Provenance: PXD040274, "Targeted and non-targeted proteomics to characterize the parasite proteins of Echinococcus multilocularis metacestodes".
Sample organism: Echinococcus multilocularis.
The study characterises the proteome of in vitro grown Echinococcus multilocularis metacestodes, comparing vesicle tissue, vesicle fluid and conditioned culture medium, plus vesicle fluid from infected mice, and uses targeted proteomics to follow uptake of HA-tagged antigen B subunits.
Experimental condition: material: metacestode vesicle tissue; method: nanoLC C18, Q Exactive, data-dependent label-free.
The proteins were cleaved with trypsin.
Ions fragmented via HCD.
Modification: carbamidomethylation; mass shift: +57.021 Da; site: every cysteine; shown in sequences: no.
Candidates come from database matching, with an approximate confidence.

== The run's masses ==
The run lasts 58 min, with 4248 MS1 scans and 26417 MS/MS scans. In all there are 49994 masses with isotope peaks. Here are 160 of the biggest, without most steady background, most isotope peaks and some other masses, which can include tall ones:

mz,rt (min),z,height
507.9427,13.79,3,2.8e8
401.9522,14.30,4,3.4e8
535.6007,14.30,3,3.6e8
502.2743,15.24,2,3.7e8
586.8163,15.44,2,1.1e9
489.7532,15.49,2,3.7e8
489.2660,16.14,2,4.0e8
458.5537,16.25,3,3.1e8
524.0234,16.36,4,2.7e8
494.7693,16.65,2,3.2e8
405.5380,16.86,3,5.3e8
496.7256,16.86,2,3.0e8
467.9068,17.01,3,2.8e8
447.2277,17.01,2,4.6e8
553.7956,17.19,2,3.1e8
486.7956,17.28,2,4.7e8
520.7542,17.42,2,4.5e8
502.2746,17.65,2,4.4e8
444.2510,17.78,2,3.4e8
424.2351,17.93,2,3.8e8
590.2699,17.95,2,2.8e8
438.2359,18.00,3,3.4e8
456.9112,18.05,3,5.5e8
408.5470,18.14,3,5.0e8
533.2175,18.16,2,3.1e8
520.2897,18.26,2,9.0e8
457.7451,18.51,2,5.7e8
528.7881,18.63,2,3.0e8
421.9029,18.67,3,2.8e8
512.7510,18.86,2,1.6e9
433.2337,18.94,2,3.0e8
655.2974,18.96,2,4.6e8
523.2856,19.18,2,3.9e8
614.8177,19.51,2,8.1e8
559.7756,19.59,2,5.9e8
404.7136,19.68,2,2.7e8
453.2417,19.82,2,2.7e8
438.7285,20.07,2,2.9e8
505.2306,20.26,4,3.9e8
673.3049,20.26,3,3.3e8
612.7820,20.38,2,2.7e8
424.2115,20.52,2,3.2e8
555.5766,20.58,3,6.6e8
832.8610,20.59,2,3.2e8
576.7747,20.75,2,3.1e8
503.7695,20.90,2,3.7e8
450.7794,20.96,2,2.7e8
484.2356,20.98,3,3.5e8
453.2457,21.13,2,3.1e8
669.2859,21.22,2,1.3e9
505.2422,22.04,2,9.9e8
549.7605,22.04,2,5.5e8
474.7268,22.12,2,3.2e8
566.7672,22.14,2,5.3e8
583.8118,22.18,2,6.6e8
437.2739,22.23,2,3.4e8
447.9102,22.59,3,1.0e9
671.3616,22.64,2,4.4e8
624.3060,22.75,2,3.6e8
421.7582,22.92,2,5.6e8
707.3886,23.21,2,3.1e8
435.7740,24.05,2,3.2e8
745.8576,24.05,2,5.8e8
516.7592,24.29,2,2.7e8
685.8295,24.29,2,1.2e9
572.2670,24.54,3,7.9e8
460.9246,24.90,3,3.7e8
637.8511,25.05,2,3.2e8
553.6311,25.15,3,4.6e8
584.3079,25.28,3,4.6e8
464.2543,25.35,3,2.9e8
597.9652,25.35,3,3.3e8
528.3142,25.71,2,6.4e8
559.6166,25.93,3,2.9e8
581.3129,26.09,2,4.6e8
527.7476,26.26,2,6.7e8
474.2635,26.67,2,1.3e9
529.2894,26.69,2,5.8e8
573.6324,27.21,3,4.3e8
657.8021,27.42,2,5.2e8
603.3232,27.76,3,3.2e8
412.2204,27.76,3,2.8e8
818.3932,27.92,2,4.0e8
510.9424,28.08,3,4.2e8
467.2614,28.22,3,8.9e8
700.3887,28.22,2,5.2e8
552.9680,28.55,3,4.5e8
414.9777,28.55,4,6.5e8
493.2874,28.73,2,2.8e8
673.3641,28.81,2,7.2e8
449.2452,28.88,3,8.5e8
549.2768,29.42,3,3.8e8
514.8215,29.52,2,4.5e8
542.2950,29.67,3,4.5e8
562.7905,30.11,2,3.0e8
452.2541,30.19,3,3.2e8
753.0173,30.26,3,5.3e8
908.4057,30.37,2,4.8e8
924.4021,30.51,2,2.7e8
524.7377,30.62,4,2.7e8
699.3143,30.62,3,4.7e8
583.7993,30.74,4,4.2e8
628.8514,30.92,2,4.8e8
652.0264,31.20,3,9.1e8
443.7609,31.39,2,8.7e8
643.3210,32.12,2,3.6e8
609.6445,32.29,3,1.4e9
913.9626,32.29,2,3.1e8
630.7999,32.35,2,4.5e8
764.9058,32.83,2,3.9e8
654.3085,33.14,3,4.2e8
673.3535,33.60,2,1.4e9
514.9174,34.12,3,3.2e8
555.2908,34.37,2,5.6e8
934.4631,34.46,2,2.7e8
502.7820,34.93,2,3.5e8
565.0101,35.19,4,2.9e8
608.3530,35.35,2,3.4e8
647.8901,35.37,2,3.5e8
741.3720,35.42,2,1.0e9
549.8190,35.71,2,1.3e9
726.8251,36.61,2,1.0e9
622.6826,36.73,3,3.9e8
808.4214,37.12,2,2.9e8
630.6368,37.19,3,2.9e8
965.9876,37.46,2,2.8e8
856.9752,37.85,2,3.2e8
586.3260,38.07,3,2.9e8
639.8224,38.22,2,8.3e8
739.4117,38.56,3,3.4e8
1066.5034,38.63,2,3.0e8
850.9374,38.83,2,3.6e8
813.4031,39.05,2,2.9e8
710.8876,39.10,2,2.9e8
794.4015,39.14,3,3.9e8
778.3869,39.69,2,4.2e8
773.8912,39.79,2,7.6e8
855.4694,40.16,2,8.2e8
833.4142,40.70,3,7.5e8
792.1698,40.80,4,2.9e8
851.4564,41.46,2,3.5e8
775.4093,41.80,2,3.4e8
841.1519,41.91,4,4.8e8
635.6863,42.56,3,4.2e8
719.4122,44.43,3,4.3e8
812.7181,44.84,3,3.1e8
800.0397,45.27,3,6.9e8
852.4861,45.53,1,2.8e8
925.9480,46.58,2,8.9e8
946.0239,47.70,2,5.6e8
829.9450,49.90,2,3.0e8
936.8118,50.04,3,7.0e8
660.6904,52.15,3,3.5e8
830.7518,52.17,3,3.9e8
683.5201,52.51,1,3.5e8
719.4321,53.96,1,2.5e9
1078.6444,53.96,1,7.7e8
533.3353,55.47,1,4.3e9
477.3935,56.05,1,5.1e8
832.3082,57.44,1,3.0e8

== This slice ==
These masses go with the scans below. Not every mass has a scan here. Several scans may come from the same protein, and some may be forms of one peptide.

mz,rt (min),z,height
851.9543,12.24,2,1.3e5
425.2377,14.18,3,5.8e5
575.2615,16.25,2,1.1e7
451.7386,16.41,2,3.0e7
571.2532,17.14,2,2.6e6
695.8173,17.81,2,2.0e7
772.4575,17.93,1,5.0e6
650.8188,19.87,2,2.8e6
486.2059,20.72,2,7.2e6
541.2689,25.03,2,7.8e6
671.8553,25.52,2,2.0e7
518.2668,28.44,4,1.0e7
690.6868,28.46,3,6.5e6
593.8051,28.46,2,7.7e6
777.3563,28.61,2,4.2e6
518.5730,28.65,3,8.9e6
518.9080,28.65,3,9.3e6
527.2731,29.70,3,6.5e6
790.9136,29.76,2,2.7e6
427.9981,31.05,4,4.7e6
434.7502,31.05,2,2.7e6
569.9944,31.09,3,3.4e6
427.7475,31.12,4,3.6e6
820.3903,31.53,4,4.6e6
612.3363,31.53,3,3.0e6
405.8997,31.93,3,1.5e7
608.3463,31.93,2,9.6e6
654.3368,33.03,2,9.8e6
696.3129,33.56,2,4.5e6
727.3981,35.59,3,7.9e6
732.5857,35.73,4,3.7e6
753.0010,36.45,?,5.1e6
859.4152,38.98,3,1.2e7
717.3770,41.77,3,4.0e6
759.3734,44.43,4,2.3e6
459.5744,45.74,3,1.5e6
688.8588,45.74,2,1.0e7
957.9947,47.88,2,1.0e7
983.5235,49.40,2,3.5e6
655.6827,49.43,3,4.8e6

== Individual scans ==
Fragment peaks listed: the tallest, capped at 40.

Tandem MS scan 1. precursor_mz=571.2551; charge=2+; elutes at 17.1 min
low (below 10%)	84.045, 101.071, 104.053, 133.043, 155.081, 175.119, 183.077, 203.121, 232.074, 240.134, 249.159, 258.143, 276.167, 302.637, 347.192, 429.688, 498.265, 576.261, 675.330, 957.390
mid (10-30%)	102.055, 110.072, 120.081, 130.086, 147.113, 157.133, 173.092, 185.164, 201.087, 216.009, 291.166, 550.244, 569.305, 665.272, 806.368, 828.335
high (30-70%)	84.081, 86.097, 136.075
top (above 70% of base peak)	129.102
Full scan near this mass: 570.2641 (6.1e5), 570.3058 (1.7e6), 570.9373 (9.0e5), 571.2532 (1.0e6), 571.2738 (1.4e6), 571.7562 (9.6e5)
Matched peaks: 147.11 is y1, 291.17 is y3, 550.24 is y6, 665.27 is y7, 828.34 is y8, 201.09 is b2, 129.10 is y1-H2O, 130.09 is y1-NH3, 183.08 is b2-H2O, 102.06 is a1, 173.09 is a2, 84.05 is E-H2O immonium, 84.08 is K-NH3 immonium, 86.10 is L/I immonium, 136.08 is Y immonium
Putative IDs:
- EALYDGSDGSK [near certain]

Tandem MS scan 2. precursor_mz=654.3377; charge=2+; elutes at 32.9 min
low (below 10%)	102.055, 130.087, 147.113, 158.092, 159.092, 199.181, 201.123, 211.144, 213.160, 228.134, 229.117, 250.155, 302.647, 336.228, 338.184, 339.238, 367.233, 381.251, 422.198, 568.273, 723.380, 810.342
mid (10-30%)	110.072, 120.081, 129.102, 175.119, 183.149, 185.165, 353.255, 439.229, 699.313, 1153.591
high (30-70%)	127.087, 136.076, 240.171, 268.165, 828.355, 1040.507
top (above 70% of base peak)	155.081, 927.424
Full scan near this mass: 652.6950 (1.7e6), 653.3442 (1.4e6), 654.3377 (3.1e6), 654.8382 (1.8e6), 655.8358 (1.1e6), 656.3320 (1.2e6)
Matched peaks: 175.12 is y1, 338.18 is y2, 439.23 is y3, 568.27 is y4, 699.31 is y5, 828.36 is y6, 927.42 is y7, 1040.51 is y8, 1153.59 is y9, 155.08 is b2, 268.17 is b3, 381.25 is b4, 158.09 is y1-NH3, 810.34 is y6-H2O, 250.16 is b3-H2O, 127.09 is a2, 240.17 is a3, 353.26 is a4, 183.15 is internal PI-CO, 185.17 is internal IV-CO, 201.12 is internal VE-CO, 211.14 is internal PI, 213.16 is internal IV, 229.12 is internal VE, 102.06 is E immonium, 136.08 is Y immonium
Putative IDs:
- GPIIVEMETYR [near certain]

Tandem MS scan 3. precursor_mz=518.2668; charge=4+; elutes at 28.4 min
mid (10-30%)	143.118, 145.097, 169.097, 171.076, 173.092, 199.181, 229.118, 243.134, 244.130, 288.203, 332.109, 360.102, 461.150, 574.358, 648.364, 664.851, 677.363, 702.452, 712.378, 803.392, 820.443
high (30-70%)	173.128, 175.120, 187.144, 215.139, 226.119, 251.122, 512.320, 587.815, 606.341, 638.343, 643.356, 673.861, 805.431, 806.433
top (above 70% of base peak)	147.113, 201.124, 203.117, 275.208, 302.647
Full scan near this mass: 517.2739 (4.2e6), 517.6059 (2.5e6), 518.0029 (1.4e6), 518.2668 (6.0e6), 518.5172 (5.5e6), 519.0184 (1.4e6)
Matched peaks: 147.11 is y1, 275.21 is y2, 574.36 is y5, 702.45 is y6, 587.82 is y10++, 638.34 is y11++, 673.86 is y12++, 664.85 is y12-H2O++, 251.12 is a2, 332.11 is internal TDD, 360.10 is internal DDE, 461.15 is internal TDDE
Putative IDs:
- FMTSSGLATDDEIKAIDKK [very likely]

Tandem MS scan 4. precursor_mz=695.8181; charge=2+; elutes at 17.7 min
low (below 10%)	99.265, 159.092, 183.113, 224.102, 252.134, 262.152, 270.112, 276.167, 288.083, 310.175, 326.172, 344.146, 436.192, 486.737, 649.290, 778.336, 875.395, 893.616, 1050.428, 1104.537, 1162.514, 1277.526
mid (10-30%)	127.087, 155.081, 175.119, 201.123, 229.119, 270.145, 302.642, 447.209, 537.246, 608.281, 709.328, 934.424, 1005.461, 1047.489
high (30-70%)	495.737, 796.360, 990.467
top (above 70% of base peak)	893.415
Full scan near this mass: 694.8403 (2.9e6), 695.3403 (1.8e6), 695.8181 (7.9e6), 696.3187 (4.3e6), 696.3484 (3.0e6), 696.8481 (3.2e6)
Matched peaks: 175.12 is y1, 276.17 is y2, 436.19 is y3, 537.25 is y4, 608.28 is y5, 709.33 is y6, 796.36 is y7, 893.42 is y8, 447.21 is y8++, 990.47 is y9, 495.74 is y9++, 1047.49 is y10, 1162.51 is y11, 1277.53 is y12, 229.12 is b2, 344.15 is b3, 875.40 is y8-H2O, 486.74 is y9-H2O++, 201.12 is a2, 127.09 is internal GP-CO, 155.08 is internal GP, 252.13 is internal GPP, 288.08 is internal DDG
Putative IDs:
- LDDGPPSTATCTR [near certain]
Likely interfering peptide: VSTVAGVESNGESR, charge 2, m/z 696.35; its peaks: 262.15 is y2, 649.29 is y6, 778.34 is y7, 934.42 is y9, 1005.46 is y10

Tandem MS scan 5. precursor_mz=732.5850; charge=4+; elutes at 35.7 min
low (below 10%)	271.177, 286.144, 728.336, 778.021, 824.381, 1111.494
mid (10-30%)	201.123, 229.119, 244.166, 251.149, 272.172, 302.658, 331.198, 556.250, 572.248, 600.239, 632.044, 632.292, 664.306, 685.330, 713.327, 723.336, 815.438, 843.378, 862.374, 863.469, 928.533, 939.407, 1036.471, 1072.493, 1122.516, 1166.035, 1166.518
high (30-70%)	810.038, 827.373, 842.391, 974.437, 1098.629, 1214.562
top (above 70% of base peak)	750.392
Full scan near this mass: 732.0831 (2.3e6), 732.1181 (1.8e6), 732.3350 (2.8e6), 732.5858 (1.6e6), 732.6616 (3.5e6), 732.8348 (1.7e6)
Matched peaks: 664.31 is y5, 827.37 is y6, 974.44 is y7, 1111.49 is y8, 556.25 is y8++, 1036.47 is y16++, 1122.52 is y18++, 1166.04 is y19++, 1214.56 is y20++, 810.04 is y20+++, 842.39 is y21+++, 229.12 is b2, 201.12 is a2
Putative IDs:
- LDDGPPSTATCTREEALHFYETMQR picked at isotope +2 [very likely]

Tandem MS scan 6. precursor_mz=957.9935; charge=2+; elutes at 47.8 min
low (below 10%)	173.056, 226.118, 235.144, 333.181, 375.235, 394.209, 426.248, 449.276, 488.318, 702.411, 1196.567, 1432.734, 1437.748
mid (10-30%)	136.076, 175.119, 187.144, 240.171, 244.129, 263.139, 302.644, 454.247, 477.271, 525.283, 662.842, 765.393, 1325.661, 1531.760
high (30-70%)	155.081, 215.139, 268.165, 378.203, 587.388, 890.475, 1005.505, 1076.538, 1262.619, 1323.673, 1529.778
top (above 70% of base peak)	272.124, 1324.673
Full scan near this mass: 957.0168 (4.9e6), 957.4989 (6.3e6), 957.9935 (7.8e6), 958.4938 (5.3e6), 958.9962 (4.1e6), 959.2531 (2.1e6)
Matched peaks: 175.12 is y1, 375.24 is y3, 488.32 is y4, 587.39 is y5, 702.41 is y6, 890.48 is y8, 1005.51 is y9, 1076.54 is y10, 1262.62 is y11, 1432.73 is y13, 1529.78 is y14, 765.39 is y14++, 173.06 is b2, 272.12 is b3, 244.13 is a3, 155.08 is internal PG, 187.14 is internal LT-CO, 215.14 is internal LT, 268.17 is internal IPG, 454.25 is internal PGIW, 525.28 is internal PGIWA
Putative IDs:
- GDVIPGIWADGMDVLTVR picked at isotope +1 [near certain]

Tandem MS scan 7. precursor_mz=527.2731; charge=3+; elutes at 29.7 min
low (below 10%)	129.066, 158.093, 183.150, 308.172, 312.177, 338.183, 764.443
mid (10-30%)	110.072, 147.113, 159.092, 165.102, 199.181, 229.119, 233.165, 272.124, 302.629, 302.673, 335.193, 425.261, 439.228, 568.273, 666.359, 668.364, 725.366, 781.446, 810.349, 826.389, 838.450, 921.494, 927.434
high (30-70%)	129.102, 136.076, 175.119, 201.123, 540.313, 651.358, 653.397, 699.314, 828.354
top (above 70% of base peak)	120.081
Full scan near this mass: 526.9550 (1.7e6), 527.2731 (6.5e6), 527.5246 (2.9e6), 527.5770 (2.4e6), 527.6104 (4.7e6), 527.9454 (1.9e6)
Relative to scan 2, this peptide measures about 272.14 Da heavier. Shared peaks include that scan's y1, y2, y3, y4, y5, y6 and y7. Shifted by that mass: scan 2's b3 to 540.31 (b6 here), b4 to 653.40 (b7 here).
Matched peaks: 175.12 is y1, 338.18 is y2, 439.23 is y3, 568.27 is y4, 699.31 is y5, 828.35 is y6, 927.43 is y7, 540.31 is b6, 653.40 is b7, 158.09 is y1-NH3, 810.35 is y6-H2O, 136.08 is Y immonium
Putative IDs:
- SGKGPIIVEMETYR [very likely]
Likely interfering peptide: GDVLAYVTSK, charge 2, m/z 526.79; its peaks: 147.11 is y1, 272.12 is b3, 335.19 is y3, 668.36 is y6, 781.45 is y7

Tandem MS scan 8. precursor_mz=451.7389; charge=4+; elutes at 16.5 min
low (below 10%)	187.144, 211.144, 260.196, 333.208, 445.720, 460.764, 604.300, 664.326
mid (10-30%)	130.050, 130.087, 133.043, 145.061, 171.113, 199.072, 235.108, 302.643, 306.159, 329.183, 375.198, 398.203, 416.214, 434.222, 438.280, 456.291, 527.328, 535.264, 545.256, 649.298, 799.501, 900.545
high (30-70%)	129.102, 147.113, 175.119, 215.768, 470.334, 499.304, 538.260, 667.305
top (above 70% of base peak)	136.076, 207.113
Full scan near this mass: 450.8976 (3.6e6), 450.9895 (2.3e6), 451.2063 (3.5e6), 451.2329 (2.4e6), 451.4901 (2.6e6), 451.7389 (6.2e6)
Matched peaks: none
Putative IDs: not identified

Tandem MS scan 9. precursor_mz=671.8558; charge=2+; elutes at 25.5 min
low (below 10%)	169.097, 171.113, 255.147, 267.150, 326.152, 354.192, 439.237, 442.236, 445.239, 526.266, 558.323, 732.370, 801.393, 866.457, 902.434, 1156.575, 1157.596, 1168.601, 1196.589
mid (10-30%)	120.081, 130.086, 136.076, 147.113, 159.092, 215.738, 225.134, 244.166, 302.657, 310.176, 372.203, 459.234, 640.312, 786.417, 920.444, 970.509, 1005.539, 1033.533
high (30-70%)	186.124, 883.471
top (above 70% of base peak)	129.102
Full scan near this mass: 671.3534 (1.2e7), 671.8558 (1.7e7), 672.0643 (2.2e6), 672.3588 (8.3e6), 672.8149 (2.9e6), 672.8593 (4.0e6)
Matched peaks: 147.11 is y1, 310.18 is y2, 732.37 is b6, 920.44 is b8, 1033.53 is b9, 1196.59 is b10, 129.10 is y1-H2O, 130.09 is y1-NH3, 1168.60 is y10-H2O, 801.39 is b7-H2O, 902.43 is b8-H2O, 1005.54 is a9, 136.08 is Y immonium
Putative IDs:
- RMETTLSTLYK [very likely]
Likely interfering peptide: GKWSPPMISNPK, charge 2, m/z 671.35; its peaks: 186.12 is b2, 244.17 is y2, 372.20 is b3, 445.24 is y4, 459.23 is b4, 558.32 is y5, 786.42 is y7, 883.47 is y8, 1156.58 is y10

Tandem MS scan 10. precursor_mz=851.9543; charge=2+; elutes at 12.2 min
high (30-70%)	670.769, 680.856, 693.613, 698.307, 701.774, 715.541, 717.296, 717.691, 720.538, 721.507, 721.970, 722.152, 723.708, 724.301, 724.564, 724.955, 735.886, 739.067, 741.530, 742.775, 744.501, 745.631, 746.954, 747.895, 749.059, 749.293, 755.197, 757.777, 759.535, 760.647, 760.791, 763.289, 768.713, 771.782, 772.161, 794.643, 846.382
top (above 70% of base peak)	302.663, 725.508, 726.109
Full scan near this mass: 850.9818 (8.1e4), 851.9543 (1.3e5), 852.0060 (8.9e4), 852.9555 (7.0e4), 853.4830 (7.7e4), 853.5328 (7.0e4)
Matched peaks: none
Putative IDs:
- DATVVIDAPTDAFVLR [long shot]

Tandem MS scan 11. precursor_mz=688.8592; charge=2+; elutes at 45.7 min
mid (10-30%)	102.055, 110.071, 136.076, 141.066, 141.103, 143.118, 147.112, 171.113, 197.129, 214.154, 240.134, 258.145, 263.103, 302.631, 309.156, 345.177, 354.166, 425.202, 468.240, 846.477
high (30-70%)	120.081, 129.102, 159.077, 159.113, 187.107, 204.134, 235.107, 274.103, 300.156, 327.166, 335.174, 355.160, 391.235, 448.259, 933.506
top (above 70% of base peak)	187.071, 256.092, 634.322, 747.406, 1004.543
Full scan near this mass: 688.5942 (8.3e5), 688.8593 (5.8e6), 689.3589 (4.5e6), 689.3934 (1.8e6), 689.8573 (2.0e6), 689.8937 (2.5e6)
Matched peaks: 147.11 is y1, 204.13 is y2, 335.17 is y3, 448.26 is y4, 634.32 is y6, 747.41 is y7, 846.48 is y8, 933.51 is y9, 1004.54 is y10, 187.07 is b2, 274.10 is b3, 129.10 is y1-H2O, 187.11 is y2-NH3, 256.09 is b3-H2O, 355.16 is b4-H2O, 159.08 is a2, 143.12 is internal VA-CO, 171.11 is internal VA, 240.13 is internal SVA-H2O, 258.15 is internal SVA, 300.16 is internal IGE, 345.18 is internal SVAS, 102.06 is E immonium
Putative IDs:
- GESVASVIGELMGK [near certain]

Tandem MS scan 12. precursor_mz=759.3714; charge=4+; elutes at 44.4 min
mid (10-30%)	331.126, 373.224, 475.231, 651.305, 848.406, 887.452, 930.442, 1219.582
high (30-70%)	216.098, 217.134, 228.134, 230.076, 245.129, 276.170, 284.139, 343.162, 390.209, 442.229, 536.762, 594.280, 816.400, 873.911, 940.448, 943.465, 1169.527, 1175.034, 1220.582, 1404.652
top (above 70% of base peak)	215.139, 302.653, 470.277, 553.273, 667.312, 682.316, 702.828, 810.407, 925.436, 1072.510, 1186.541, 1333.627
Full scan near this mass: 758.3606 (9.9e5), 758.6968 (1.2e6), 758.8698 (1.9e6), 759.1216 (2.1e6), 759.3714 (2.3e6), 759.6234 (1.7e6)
Matched peaks: 390.21 is y3, 553.27 is y4, 682.32 is y5, 810.41 is y6, 925.44 is y7, 1072.51 is y8, 536.76 is y8++, 1186.54 is y9, 1333.63 is y10, 667.31 is y10++, 1404.65 is y11, 702.83 is y11++, 816.40 is y13++, 873.91 is y14++, 930.44 is y15++, 1175.03 is y19++, 215.14 is b2, 1169.53 is y9-NH3, 216.10 is internal TN, 217.13 is internal PF-CO, 228.13 is internal NL, 230.08 is internal DN, 245.13 is internal PF, 276.17 is internal FK, 343.16 is internal LDN, 373.22 is internal PFK, 470.28 is internal PPFK
Putative IDs:
- ITPPFKPTCMLDNLAFNFDKEYTNR picked at isotope +2 [near certain]

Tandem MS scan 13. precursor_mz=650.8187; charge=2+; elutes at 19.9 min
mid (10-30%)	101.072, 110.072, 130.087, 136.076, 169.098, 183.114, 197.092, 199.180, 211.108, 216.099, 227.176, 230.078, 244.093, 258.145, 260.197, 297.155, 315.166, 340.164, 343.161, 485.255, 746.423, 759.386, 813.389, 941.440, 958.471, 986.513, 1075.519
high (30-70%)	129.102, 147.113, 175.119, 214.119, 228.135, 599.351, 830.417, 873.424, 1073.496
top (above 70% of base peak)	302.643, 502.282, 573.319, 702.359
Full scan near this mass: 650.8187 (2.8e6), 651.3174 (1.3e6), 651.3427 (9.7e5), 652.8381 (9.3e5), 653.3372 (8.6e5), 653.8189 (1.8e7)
Matched peaks: 175.12 is y1, 502.28 is y4, 573.32 is y5, 702.36 is y6, 830.42 is y7, 958.47 is y8, 1073.50 is y9, 228.14 is b2, 343.16 is b3, 485.26 is y4-NH3, 813.39 is y7-NH3, 941.44 is y8-NH3, 211.11 is b2-NH3, 315.17 is a3, 169.10 is internal AP, 216.10 is internal DQ-CO, 230.08 is internal ND, 244.09 is internal DQ, 101.07 is Q immonium
Putative IDs:
- LNDQQEAPMVR [near certain]

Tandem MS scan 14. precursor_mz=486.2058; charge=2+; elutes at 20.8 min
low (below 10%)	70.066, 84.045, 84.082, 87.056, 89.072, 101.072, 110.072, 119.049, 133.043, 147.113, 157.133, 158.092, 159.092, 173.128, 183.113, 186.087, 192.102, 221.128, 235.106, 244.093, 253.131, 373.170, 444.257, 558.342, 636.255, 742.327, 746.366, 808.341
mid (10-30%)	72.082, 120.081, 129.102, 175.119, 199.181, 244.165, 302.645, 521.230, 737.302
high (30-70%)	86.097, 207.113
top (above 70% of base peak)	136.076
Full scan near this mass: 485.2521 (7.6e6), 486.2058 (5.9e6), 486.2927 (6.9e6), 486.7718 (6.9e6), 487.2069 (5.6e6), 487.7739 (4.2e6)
Matched peaks: 175.12 is y1, 521.23 is y3, 636.26 is y4, 737.30 is y5, 808.34 is y6, 235.11 is b2, 158.09 is y1-NH3, 207.11 is a2, 133.04 is C(cam) immonium, 136.08 is Y immonium, 159.09 is W immonium
Putative IDs:
- YATDWCR [near certain]

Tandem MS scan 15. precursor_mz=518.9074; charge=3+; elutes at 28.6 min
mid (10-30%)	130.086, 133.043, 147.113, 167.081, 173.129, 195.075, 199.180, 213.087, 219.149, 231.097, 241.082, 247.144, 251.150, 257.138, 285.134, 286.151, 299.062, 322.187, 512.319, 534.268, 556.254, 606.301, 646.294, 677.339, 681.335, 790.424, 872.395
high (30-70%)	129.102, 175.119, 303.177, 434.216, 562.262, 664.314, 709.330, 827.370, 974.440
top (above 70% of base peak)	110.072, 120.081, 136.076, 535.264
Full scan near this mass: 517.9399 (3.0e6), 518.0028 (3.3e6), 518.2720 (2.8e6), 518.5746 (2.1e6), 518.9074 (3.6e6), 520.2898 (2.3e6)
Matched peaks: 175.12 is y1, 303.18 is y2, 434.22 is y3, 535.26 is y4, 664.31 is y5, 827.37 is y6, 974.44 is y7, 556.25 is y8++, 286.15 is y2-NH3, 646.29 is y5-H2O, 241.08 is b2-H2O, 562.26 is b5-H2O, 709.33 is b6-H2O, 872.40 is b7-H2O, 231.10 is a2, 251.15 is internal LH, 257.14 is internal HF-CO, 285.13 is internal HF, 322.19 is internal ALH, 110.07 is H immonium, 120.08 is F immonium, 136.08 is Y immonium
Putative IDs:
- EEALHFYETMQR picked at isotope +1 [near certain]

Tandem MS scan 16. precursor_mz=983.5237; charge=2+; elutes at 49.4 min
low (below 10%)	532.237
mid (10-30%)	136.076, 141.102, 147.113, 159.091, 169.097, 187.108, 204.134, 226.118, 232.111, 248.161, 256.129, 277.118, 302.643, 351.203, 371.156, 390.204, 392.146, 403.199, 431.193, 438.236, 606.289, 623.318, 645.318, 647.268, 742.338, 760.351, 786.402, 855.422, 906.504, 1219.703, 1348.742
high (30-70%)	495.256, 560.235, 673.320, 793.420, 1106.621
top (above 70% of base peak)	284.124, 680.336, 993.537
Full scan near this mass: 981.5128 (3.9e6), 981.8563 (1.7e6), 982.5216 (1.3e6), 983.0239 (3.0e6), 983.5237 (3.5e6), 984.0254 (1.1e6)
Matched peaks: 147.11 is y1, 204.13 is y2, 351.20 is y3, 438.24 is y4, 495.26 is y5, 623.32 is y6, 680.34 is y7, 793.42 is y8, 906.50 is y9, 993.54 is y10, 1106.62 is y11, 1219.70 is y12, 1348.74 is y13, 187.11 is b2, 606.29 is y6-NH3, 169.10 is b2-H2O, 256.13 is internal SPA, 277.12 is internal FE, 284.12 is internal PAD, 371.16 is internal SPAD, 390.20 is internal FEL, 392.15 is internal DFE, 431.19 is internal PADF, 560.24 is internal PADFE, 673.32 is internal PADFEL
Putative IDs:
- VSPADFELLSIIGQGSFGK picked at isotope +1 [near certain]

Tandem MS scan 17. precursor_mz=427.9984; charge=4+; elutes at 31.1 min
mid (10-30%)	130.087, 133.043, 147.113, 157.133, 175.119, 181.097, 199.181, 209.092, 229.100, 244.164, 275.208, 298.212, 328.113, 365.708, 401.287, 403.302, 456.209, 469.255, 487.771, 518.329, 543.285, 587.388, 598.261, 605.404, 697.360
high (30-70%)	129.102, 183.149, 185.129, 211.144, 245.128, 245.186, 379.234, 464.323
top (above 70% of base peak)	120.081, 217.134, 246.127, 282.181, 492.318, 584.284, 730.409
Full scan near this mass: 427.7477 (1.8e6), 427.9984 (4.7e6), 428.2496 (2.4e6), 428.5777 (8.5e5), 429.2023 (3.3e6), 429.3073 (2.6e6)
Matched peaks: 147.11 is y1, 275.21 is y2, 403.30 is y3, 518.33 is y4, 730.41 is y6, 365.71 is y6++, 487.77 is y8++, 211.14 is b2, 282.18 is b3, 379.23 is b4, 492.32 is b5, 605.40 is b6, 129.10 is y1-H2O, 130.09 is y1-NH3, 543.29 is y9-H2O++, 587.39 is b6-H2O, 183.15 is a2, 464.32 is a5, 157.13 is internal LA-CO, 185.13 is internal LA, 217.13 is internal PF-CO, 245.13 is internal PF, 328.11 is internal PDD, 456.21 is internal PDDK, 120.08 is F immonium
Putative IDs:
- PLAPLIEPFPDDKKK picked at isotope +1 [near certain]

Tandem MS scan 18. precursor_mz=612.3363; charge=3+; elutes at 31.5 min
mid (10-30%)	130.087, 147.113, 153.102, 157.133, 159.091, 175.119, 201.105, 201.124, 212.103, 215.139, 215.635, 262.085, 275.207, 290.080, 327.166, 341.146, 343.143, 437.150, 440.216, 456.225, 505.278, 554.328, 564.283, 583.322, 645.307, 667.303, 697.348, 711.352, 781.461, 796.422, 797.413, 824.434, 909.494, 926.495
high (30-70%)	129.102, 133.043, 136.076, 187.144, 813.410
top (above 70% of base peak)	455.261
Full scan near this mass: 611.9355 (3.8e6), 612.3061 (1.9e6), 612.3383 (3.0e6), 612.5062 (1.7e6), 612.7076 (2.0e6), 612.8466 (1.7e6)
Matched peaks: 147.11 is y1, 583.32 is y5, 813.41 is y7, 926.50 is y8, 697.35 is b6, 796.42 is b7, 909.49 is b8, 455.26 is b8++, 129.10 is y1-H2O, 130.09 is y1-NH3, 711.35 is b13-NH3++, 201.12 is a2, 341.15 is internal PEN, 440.22 is internal PENV
Putative IDs:
- DLKPENVLLTEEGHIK [very likely]

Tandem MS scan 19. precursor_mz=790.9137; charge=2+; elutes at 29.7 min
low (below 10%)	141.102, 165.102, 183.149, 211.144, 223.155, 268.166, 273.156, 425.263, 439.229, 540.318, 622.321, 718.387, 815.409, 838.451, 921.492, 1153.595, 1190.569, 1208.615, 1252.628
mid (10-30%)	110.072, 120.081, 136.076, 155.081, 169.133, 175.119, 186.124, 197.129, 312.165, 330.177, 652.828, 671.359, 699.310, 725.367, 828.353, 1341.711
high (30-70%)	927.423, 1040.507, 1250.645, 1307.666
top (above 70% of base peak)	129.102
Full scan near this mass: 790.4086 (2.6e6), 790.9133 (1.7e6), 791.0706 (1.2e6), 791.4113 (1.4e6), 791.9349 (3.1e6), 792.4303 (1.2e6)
Matched peaks: 175.12 is y1, 439.23 is y3, 699.31 is y5, 828.35 is y6, 927.42 is y7, 1040.51 is y8, 1153.60 is y9, 1250.65 is y10, 1307.67 is y11, 718.39 is y12++, 273.16 is b3, 330.18 is b4, 540.32 is b6, 312.17 is b4-H2O, 155.08 is internal GP, 183.15 is internal PI-CO, 186.12 is internal GK, 211.14 is internal PI, 268.17 is internal GPI, 136.08 is Y immonium
Putative IDs:
- SGKGPIIVEMETYR picked at isotope +1 [near certain]

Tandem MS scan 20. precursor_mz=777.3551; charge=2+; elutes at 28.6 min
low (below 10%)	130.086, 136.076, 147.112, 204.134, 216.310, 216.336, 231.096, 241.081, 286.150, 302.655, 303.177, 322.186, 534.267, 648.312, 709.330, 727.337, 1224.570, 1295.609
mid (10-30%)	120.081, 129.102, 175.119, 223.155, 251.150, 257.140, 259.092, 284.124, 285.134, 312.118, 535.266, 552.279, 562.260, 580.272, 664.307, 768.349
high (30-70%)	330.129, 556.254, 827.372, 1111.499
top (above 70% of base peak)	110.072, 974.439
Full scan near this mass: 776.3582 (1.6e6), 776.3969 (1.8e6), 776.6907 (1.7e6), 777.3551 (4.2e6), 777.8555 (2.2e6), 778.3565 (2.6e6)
Matched peaks: 175.12 is y1, 303.18 is y2, 535.27 is y4, 664.31 is y5, 827.37 is y6, 974.44 is y7, 1111.50 is y8, 556.25 is y8++, 1224.57 is y9, 1295.61 is y10, 648.31 is y10++, 259.09 is b2, 330.13 is b3, 580.27 is b5, 727.34 is b6, 286.15 is y2-NH3, 241.08 is b2-H2O, 312.12 is b3-H2O, 562.26 is b5-H2O, 709.33 is b6-H2O, 231.10 is a2, 552.28 is a5, 768.35 is precursor-H2O++, 223.16 is internal LH-CO, 251.15 is internal LH, 257.14 is internal HF-CO, 285.13 is internal HF, 322.19 is internal ALH, 110.07 is H immonium, 120.08 is F immonium, 136.08 is Y immonium
Putative IDs:
- EEALHFYETMQR [near certain]

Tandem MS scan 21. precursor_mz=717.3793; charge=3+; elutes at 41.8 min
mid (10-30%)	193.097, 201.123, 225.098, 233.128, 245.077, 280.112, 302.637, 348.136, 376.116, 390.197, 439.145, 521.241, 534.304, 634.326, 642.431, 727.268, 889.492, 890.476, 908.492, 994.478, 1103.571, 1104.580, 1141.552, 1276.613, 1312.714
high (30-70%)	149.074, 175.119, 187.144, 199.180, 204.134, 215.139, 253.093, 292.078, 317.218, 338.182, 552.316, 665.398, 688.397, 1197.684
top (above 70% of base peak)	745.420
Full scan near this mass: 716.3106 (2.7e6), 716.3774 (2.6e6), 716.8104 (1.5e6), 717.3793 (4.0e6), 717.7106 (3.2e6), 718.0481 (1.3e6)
Matched peaks: 175.12 is y1, 642.43 is y5, 1197.68 is y10, 1312.71 is y11, 199.18 is a2
Putative IDs:
- IIDEMVHDPTEEVQILLR [toss-up]

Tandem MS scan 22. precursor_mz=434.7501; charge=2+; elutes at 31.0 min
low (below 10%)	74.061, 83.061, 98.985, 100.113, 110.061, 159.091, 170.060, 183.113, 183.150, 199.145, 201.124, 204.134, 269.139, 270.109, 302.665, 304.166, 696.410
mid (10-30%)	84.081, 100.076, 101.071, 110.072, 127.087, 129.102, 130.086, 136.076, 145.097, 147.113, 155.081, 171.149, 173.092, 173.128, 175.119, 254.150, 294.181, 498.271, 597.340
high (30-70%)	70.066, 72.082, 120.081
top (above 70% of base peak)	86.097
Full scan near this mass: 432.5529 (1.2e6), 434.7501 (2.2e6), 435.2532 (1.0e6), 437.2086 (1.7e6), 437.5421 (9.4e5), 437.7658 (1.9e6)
Matched peaks: 147.11 is y1, 294.18 is y2, 498.27 is y4, 597.34 is y5, 696.41 is y6, 173.09 is b2, 129.10 is y1-H2O, 130.09 is y1-NH3, 155.08 is b2-H2O, 254.15 is b3-H2O, 145.10 is a2, 171.15 is internal VV-CO, 173.13 is internal TV-CO, 183.11 is internal TV-H2O, 199.15 is internal VV, 201.12 is internal TV, 304.17 is internal VGF, 72.08 is V immonium, 74.06 is T immonium, 84.08 is K-NH3 immonium, 120.08 is F immonium
Putative IDs:
- ATVVGFFK [near certain]

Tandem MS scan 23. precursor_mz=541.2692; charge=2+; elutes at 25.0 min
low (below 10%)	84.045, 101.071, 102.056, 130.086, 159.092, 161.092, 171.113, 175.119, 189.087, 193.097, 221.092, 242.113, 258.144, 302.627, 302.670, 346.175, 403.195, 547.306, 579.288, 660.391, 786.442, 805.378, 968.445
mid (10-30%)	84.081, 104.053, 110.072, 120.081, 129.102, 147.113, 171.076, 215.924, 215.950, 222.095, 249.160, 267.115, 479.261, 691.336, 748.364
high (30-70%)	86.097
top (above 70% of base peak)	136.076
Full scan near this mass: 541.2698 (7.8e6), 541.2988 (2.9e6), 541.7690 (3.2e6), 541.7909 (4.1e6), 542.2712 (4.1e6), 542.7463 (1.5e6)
Matched peaks: 147.11 is y1, 479.26 is y4, 691.34 is y6, 346.18 is y6++, 748.36 is y7, 968.45 is y9, 171.11 is b2, 129.10 is y1-H2O, 130.09 is y1-NH3, 258.14 is y2-NH3, 193.10 is internal GY-CO, 221.09 is internal GY, 84.05 is Q-NH3 immonium, 84.08 is K-NH3 immonium, 86.10 is L/I immonium, 101.07 is Q immonium, 120.08 is F immonium, 136.08 is Y immonium
Putative IDs:
- LGYGPDGFQK [near certain]

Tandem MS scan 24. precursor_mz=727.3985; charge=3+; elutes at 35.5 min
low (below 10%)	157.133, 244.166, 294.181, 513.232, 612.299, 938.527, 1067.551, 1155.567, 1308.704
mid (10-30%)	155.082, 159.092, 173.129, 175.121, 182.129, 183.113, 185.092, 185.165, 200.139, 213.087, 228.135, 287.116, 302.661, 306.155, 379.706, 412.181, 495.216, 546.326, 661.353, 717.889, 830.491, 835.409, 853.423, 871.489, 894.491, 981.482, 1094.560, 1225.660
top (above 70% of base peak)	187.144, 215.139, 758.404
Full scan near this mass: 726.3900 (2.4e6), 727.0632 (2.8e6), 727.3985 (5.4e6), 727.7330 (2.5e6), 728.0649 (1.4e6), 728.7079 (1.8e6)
Matched peaks: 546.33 is y5, 661.35 is y6, 758.40 is y7, 379.71 is y7++, 871.49 is y8, 215.14 is b2, 1067.55 is b10, 1308.70 is b12, 187.14 is a2, 185.09 is internal PS, 213.09 is internal PD, 306.16 is internal PAH, 412.18 is internal PDAQ, 513.23 is internal PDAQT, 612.30 is internal PDAQTV
Putative IDs:
- TLLPAHPSYSLQLPDAQTVK picked at isotope +1 [very likely]

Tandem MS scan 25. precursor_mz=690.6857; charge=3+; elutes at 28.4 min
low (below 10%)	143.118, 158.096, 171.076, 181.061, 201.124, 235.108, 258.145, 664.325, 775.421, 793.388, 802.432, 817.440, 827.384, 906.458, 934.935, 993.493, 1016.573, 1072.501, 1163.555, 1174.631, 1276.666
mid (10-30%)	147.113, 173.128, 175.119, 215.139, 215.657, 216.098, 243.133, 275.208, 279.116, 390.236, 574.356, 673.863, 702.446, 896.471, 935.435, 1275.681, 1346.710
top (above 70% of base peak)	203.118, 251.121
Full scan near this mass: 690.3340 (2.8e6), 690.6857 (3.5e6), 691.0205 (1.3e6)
Same neutral mass as scan 3, in a different charge state and at about the same time. Recurring here: that scan's y1, y2, y5, y6 and y12++.
Matched peaks: 147.11 is y1, 275.21 is y2, 390.24 is y3, 574.36 is y5, 702.45 is y6, 1174.63 is y10, 1275.68 is y11, 1346.71 is y12, 673.86 is y12++, 802.43 is y15++, 896.47 is y17++, 279.12 is b2, 251.12 is a2, 258.15 is internal SGL
Putative IDs:
- FMTSSGLATDDEIKAIDKK [near certain]

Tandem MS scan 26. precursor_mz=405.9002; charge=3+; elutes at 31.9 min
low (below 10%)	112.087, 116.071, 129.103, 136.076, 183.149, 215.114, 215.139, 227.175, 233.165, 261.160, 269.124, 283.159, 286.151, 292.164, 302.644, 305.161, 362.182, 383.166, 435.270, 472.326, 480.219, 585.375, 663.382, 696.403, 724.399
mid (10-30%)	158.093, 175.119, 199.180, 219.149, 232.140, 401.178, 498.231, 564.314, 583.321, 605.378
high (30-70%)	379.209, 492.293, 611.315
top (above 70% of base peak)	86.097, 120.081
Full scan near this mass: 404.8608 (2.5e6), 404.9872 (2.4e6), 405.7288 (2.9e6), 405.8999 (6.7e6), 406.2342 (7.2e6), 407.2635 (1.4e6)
Matched peaks: 175.12 is y1, 232.14 is y2, 379.21 is y3, 492.29 is y4, 605.38 is y5, 286.15 is b2, 401.18 is b3, 498.23 is b4, 611.32 is b5, 724.40 is b6, 158.09 is y1-NH3, 215.11 is y2-NH3, 362.18 is y3-NH3, 269.12 is b2-NH3, 383.17 is b3-H2O, 480.22 is b4-H2O, 583.32 is a5, 696.40 is a6, 199.18 is internal II-CO, 227.18 is internal II, 233.17 is internal LF-CO, 261.16 is internal LF, 86.10 is L/I immonium, 112.09 is R-NH3 immonium, 120.08 is F immonium
Putative IDs:
- ERDPIILFGR [near certain]

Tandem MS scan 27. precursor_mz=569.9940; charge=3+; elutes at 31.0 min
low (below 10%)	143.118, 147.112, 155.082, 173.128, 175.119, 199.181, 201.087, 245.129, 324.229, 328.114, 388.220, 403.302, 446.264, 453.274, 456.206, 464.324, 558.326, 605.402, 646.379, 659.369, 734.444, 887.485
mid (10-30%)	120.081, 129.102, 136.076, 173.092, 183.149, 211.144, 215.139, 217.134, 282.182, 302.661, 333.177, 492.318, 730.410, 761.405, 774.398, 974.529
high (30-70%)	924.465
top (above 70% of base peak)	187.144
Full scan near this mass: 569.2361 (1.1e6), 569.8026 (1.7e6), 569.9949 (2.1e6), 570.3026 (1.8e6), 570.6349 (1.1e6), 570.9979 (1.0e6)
Matched peaks: 147.11 is y1, 403.30 is y3, 730.41 is y6, 974.53 is y8, 211.14 is b2, 282.18 is b3, 492.32 is b5, 605.40 is b6, 734.44 is b7, 129.10 is y1-H2O, 183.15 is a2, 464.32 is a5, 324.23 is internal PLI, 328.11 is internal PDD, 456.21 is internal PDDK, 120.08 is F immonium
Putative IDs:
- PLAPLIEPFPDDKKK [near certain]

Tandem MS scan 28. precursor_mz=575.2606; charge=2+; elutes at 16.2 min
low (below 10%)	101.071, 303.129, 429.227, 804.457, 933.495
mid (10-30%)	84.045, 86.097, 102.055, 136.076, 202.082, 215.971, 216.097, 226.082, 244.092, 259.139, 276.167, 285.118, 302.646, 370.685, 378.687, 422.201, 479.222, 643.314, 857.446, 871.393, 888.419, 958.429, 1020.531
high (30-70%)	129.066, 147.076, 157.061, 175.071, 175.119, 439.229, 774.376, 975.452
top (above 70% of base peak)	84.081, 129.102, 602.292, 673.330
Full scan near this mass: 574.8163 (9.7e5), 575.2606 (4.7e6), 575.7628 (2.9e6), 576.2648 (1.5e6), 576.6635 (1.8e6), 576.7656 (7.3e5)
Matched peaks: 175.12 is y1, 276.17 is y2, 439.23 is y3, 602.29 is y4, 673.33 is y5, 774.38 is y6, 888.42 is y7, 975.45 is y8, 175.07 is b2, 259.14 is y2-NH3, 422.20 is y3-NH3, 378.69 is y6-H2O++, 871.39 is y7-NH3, 958.43 is y8-NH3, 479.22 is y8-H2O++, 157.06 is b2-H2O, 244.09 is b3-H2O, 147.08 is a2, 202.08 is internal SN, 216.10 is internal NT, 285.12 is internal SNT-H2O, 303.13 is internal SNT, 136.08 is Y immonium
Putative IDs:
- SSSNTAYYTR [near certain]

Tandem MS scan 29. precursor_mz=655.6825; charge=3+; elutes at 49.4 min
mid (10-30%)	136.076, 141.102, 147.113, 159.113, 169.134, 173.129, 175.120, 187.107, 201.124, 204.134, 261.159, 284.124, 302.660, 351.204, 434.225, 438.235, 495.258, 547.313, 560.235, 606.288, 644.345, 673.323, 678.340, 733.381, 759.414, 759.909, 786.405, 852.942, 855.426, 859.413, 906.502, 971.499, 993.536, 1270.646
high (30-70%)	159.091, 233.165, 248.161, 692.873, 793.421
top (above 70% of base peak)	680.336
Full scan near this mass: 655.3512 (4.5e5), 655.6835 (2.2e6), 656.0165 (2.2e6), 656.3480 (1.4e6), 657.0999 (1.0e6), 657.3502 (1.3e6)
Matched peaks: 147.11 is y1, 204.13 is y2, 351.20 is y3, 438.24 is y4, 495.26 is y5, 680.34 is y7, 793.42 is y8, 906.50 is y9, 993.54 is y10, 187.11 is b2, 859.41 is b8, 606.29 is y6-NH3, 159.11 is a2, 284.12 is internal PAD, 560.24 is internal PADFE, 673.32 is internal PADFEL
Putative IDs:
- VSPADFELLSIIGQGSFGK [near certain]

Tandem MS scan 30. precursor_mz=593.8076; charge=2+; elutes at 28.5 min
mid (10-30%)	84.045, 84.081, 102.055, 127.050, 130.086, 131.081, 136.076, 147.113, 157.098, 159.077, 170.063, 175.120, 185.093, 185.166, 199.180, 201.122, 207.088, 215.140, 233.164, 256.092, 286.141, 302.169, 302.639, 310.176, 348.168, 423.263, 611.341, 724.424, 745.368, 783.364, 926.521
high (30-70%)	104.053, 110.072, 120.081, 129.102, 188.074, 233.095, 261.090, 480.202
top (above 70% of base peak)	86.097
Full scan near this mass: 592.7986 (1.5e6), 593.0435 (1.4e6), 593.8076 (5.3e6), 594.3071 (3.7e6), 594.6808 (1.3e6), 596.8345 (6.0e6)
Matched peaks: 147.11 is y1, 310.18 is y2, 423.26 is y3, 611.34 is y5, 724.42 is y6, 926.52 is y8, 261.09 is b2, 129.10 is y1-H2O, 130.09 is y1-NH3, 233.10 is a2, 201.12 is internal LS, 215.14 is internal TL, 302.17 is internal TLS, 84.05 is E-H2O immonium, 84.08 is K-NH3 immonium, 86.10 is L/I immonium, 102.06 is E immonium, 104.05 is M immonium, 136.08 is Y immonium
Putative IDs:
- METTLSTLYK [near certain]

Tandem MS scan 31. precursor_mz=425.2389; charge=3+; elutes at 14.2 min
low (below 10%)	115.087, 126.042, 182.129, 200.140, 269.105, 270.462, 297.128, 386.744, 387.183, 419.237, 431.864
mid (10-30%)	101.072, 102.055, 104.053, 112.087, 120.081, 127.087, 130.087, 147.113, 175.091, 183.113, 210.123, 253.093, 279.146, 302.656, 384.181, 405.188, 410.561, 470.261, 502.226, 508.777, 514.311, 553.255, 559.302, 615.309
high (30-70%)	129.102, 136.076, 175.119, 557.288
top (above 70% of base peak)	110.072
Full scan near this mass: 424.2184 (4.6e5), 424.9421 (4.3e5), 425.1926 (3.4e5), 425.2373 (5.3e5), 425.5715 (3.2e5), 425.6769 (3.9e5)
Matched peaks: 175.12 is y1, 386.74 is y6++, 508.78 is y8++, 502.23 is b4, 615.31 is b5, 514.31 is y4-NH3, 419.24 is precursor-H2O+++, 101.07 is Q immonium, 102.06 is E immonium, 112.09 is R-NH3 immonium
Putative IDs:
- TRDEIQTVRR [very likely]

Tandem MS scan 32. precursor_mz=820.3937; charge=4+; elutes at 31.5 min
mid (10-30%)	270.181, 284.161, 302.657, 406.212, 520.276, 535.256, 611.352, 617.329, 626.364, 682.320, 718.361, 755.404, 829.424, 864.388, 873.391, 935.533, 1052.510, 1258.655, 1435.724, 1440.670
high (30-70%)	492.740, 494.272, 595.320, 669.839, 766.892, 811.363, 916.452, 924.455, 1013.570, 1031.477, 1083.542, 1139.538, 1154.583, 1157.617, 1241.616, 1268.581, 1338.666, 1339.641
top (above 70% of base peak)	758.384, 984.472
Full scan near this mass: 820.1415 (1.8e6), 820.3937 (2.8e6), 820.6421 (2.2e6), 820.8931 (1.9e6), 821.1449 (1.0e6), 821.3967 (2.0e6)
Matched peaks: 494.27 is y4, 595.32 is y5, 758.38 is y6, 829.42 is y7, 916.45 is y8, 1031.48 is y9, 1241.62 is y11, 1338.67 is y12, 669.84 is y12++, 1435.72 is y13, 718.36 is y13++, 766.89 is y14++, 626.36 is b5, 755.40 is b6, 984.47 is b8, 492.74 is b8++, 1083.54 is b9, 1154.58 is b10, 873.39 is b15++, 406.21 is y7-H2O++, 864.39 is b15-H2O++, 520.28 is internal PPPID, 617.33 is internal PPPPID
Putative IDs:
- IRQEVENDVATCENSPPPPIDSAYTGVYR picked at isotope +1 [near certain]

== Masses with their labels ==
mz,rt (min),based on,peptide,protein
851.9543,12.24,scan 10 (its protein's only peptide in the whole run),DATVVIDAPTDAFVLR (only a guess),"Fat cadherin tumor suppressor (A0A068Y805), if the peptide is right (rests on one peptide)"
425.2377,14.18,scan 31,TRDEIQTVRR,Pyruvate dehydrogenase E1 component subunit alpha (A0A068Y8I5)
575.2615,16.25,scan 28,SSSNTAYYTR,Pyruvate dehydrogenase E1 component subunit alpha (A0A068Y8I5)
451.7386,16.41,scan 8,unassigned,-
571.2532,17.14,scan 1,EALYDGSDGSK,Ribosomal protein S6 kinase (A0A068Y6W8)
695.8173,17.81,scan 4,LDDGPPSTATCTR,Pyruvate dehydrogenase E1 component subunit alpha (A0A068Y8I5)
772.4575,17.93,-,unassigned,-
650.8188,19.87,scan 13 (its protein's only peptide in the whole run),LNDQQEAPMVR,Deoxyhypusine hydroxylase (A0A068Y6U4) (rests on one peptide)
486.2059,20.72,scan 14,YATDWCR,Pyruvate dehydrogenase E1 component subunit alpha (A0A068Y8I5)
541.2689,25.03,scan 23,LGYGPDGFQK,Ribosomal protein S6 kinase (A0A068Y6W8)
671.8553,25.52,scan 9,RMETTLSTLYK,Pyruvate dehydrogenase E1 component subunit alpha (A0A068Y8I5)
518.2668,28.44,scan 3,FMTSSGLATDDEIKAIDKK,Pyruvate dehydrogenase E1 component subunit alpha (A0A068Y8I5)
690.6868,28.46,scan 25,FMTSSGLATDDEIKAIDKK,Pyruvate dehydrogenase E1 component subunit alpha (A0A068Y8I5)
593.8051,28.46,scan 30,METTLSTLYK,Pyruvate dehydrogenase E1 component subunit alpha (A0A068Y8I5)
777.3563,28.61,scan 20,EEALHFYETMQR,Pyruvate dehydrogenase E1 component subunit alpha (A0A068Y8I5)
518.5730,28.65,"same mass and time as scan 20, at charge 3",EEALHFYETMQR,Pyruvate dehydrogenase E1 component subunit alpha (A0A068Y8I5)
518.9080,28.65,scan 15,EEALHFYETMQR picked at isotope +1,Pyruvate dehydrogenase E1 component subunit alpha (A0A068Y8I5)
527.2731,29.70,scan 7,SGKGPIIVEMETYR,Pyruvate dehydrogenase E1 component subunit alpha (A0A068Y8I5)
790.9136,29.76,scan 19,SGKGPIIVEMETYR picked at isotope +1,Pyruvate dehydrogenase E1 component subunit alpha (A0A068Y8I5)
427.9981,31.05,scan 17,PLAPLIEPFPDDKKK picked at isotope +1,Ribosomal protein S6 kinase (A0A068Y6W8)
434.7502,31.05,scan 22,ATVVGFFK,Ribosomal protein S6 kinase (A0A068Y6W8)
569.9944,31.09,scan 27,PLAPLIEPFPDDKKK,Ribosomal protein S6 kinase (A0A068Y6W8)
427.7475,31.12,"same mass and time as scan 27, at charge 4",PLAPLIEPFPDDKKK,Ribosomal protein S6 kinase (A0A068Y6W8)
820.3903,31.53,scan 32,IRQEVENDVATCENSPPPPIDSAYTGVYR picked at isotope +1,Pyruvate dehydrogenase E1 component subunit alpha (A0A068Y8I5)
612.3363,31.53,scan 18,DLKPENVLLTEEGHIK,Ribosomal protein S6 kinase (A0A068Y6W8)
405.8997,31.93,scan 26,ERDPIILFGR,Pyruvate dehydrogenase E1 component subunit alpha (A0A068Y8I5)
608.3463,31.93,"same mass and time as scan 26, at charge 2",ERDPIILFGR,Pyruvate dehydrogenase E1 component subunit alpha (A0A068Y8I5)
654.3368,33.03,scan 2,GPIIVEMETYR,Pyruvate dehydrogenase E1 component subunit alpha (A0A068Y8I5)
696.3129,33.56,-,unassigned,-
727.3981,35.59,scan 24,TLLPAHPSYSLQLPDAQTVK picked at isotope +1,Ribosomal protein S6 kinase (A0A068Y6W8)
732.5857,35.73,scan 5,LDDGPPSTATCTREEALHFYETMQR picked at isotope +2,Pyruvate dehydrogenase E1 component subunit alpha (A0A068Y8I5)
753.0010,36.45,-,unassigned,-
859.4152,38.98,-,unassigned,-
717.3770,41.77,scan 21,IIDEMVHDPTEEVQILLR (uncertain),"Ribosomal protein S6 kinase (A0A068Y6W8), if the peptide is right"
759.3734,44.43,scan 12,ITPPFKPTCMLDNLAFNFDKEYTNR picked at isotope +2,Ribosomal protein S6 kinase (A0A068Y6W8)
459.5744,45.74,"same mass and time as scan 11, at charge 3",GESVASVIGELMGK,Pyruvate dehydrogenase E1 component subunit alpha (A0A068Y8I5)
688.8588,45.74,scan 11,GESVASVIGELMGK,Pyruvate dehydrogenase E1 component subunit alpha (A0A068Y8I5)
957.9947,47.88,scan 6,GDVIPGIWADGMDVLTVR picked at isotope +1,Pyruvate dehydrogenase E1 component subunit alpha (A0A068Y8I5)
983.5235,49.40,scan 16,VSPADFELLSIIGQGSFGK picked at isotope +1,Ribosomal protein S6 kinase (A0A068Y6W8)
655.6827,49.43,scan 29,VSPADFELLSIIGQGSFGK,Ribosomal protein S6 kinase (A0A068Y6W8)

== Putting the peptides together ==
- Scans 1, 12, 16, 17, 18, 22, 23, 24, 27 and 29: 8 peptides of Ribosomal protein S6 kinase (A0A068Y6W8). These scans cover residues 2-16, 50-68, 180-195, 204-214, 301-310, 330-354 and 682-709 of its 744 residues. Scan 21 may belong here too.
- Scans 2, 3, 4, 5, 6, 7, 9, 11, 14, 15, 19, 20, 25, 26, 28, 30, 31 and 32: 15 peptides of Pyruvate dehydrogenase E1 component subunit alpha (A0A068Y8I5). These scans cover residues 39-63, 66-76, 121-134, 229-256, 261-281 and 296-363 of its 384 residues.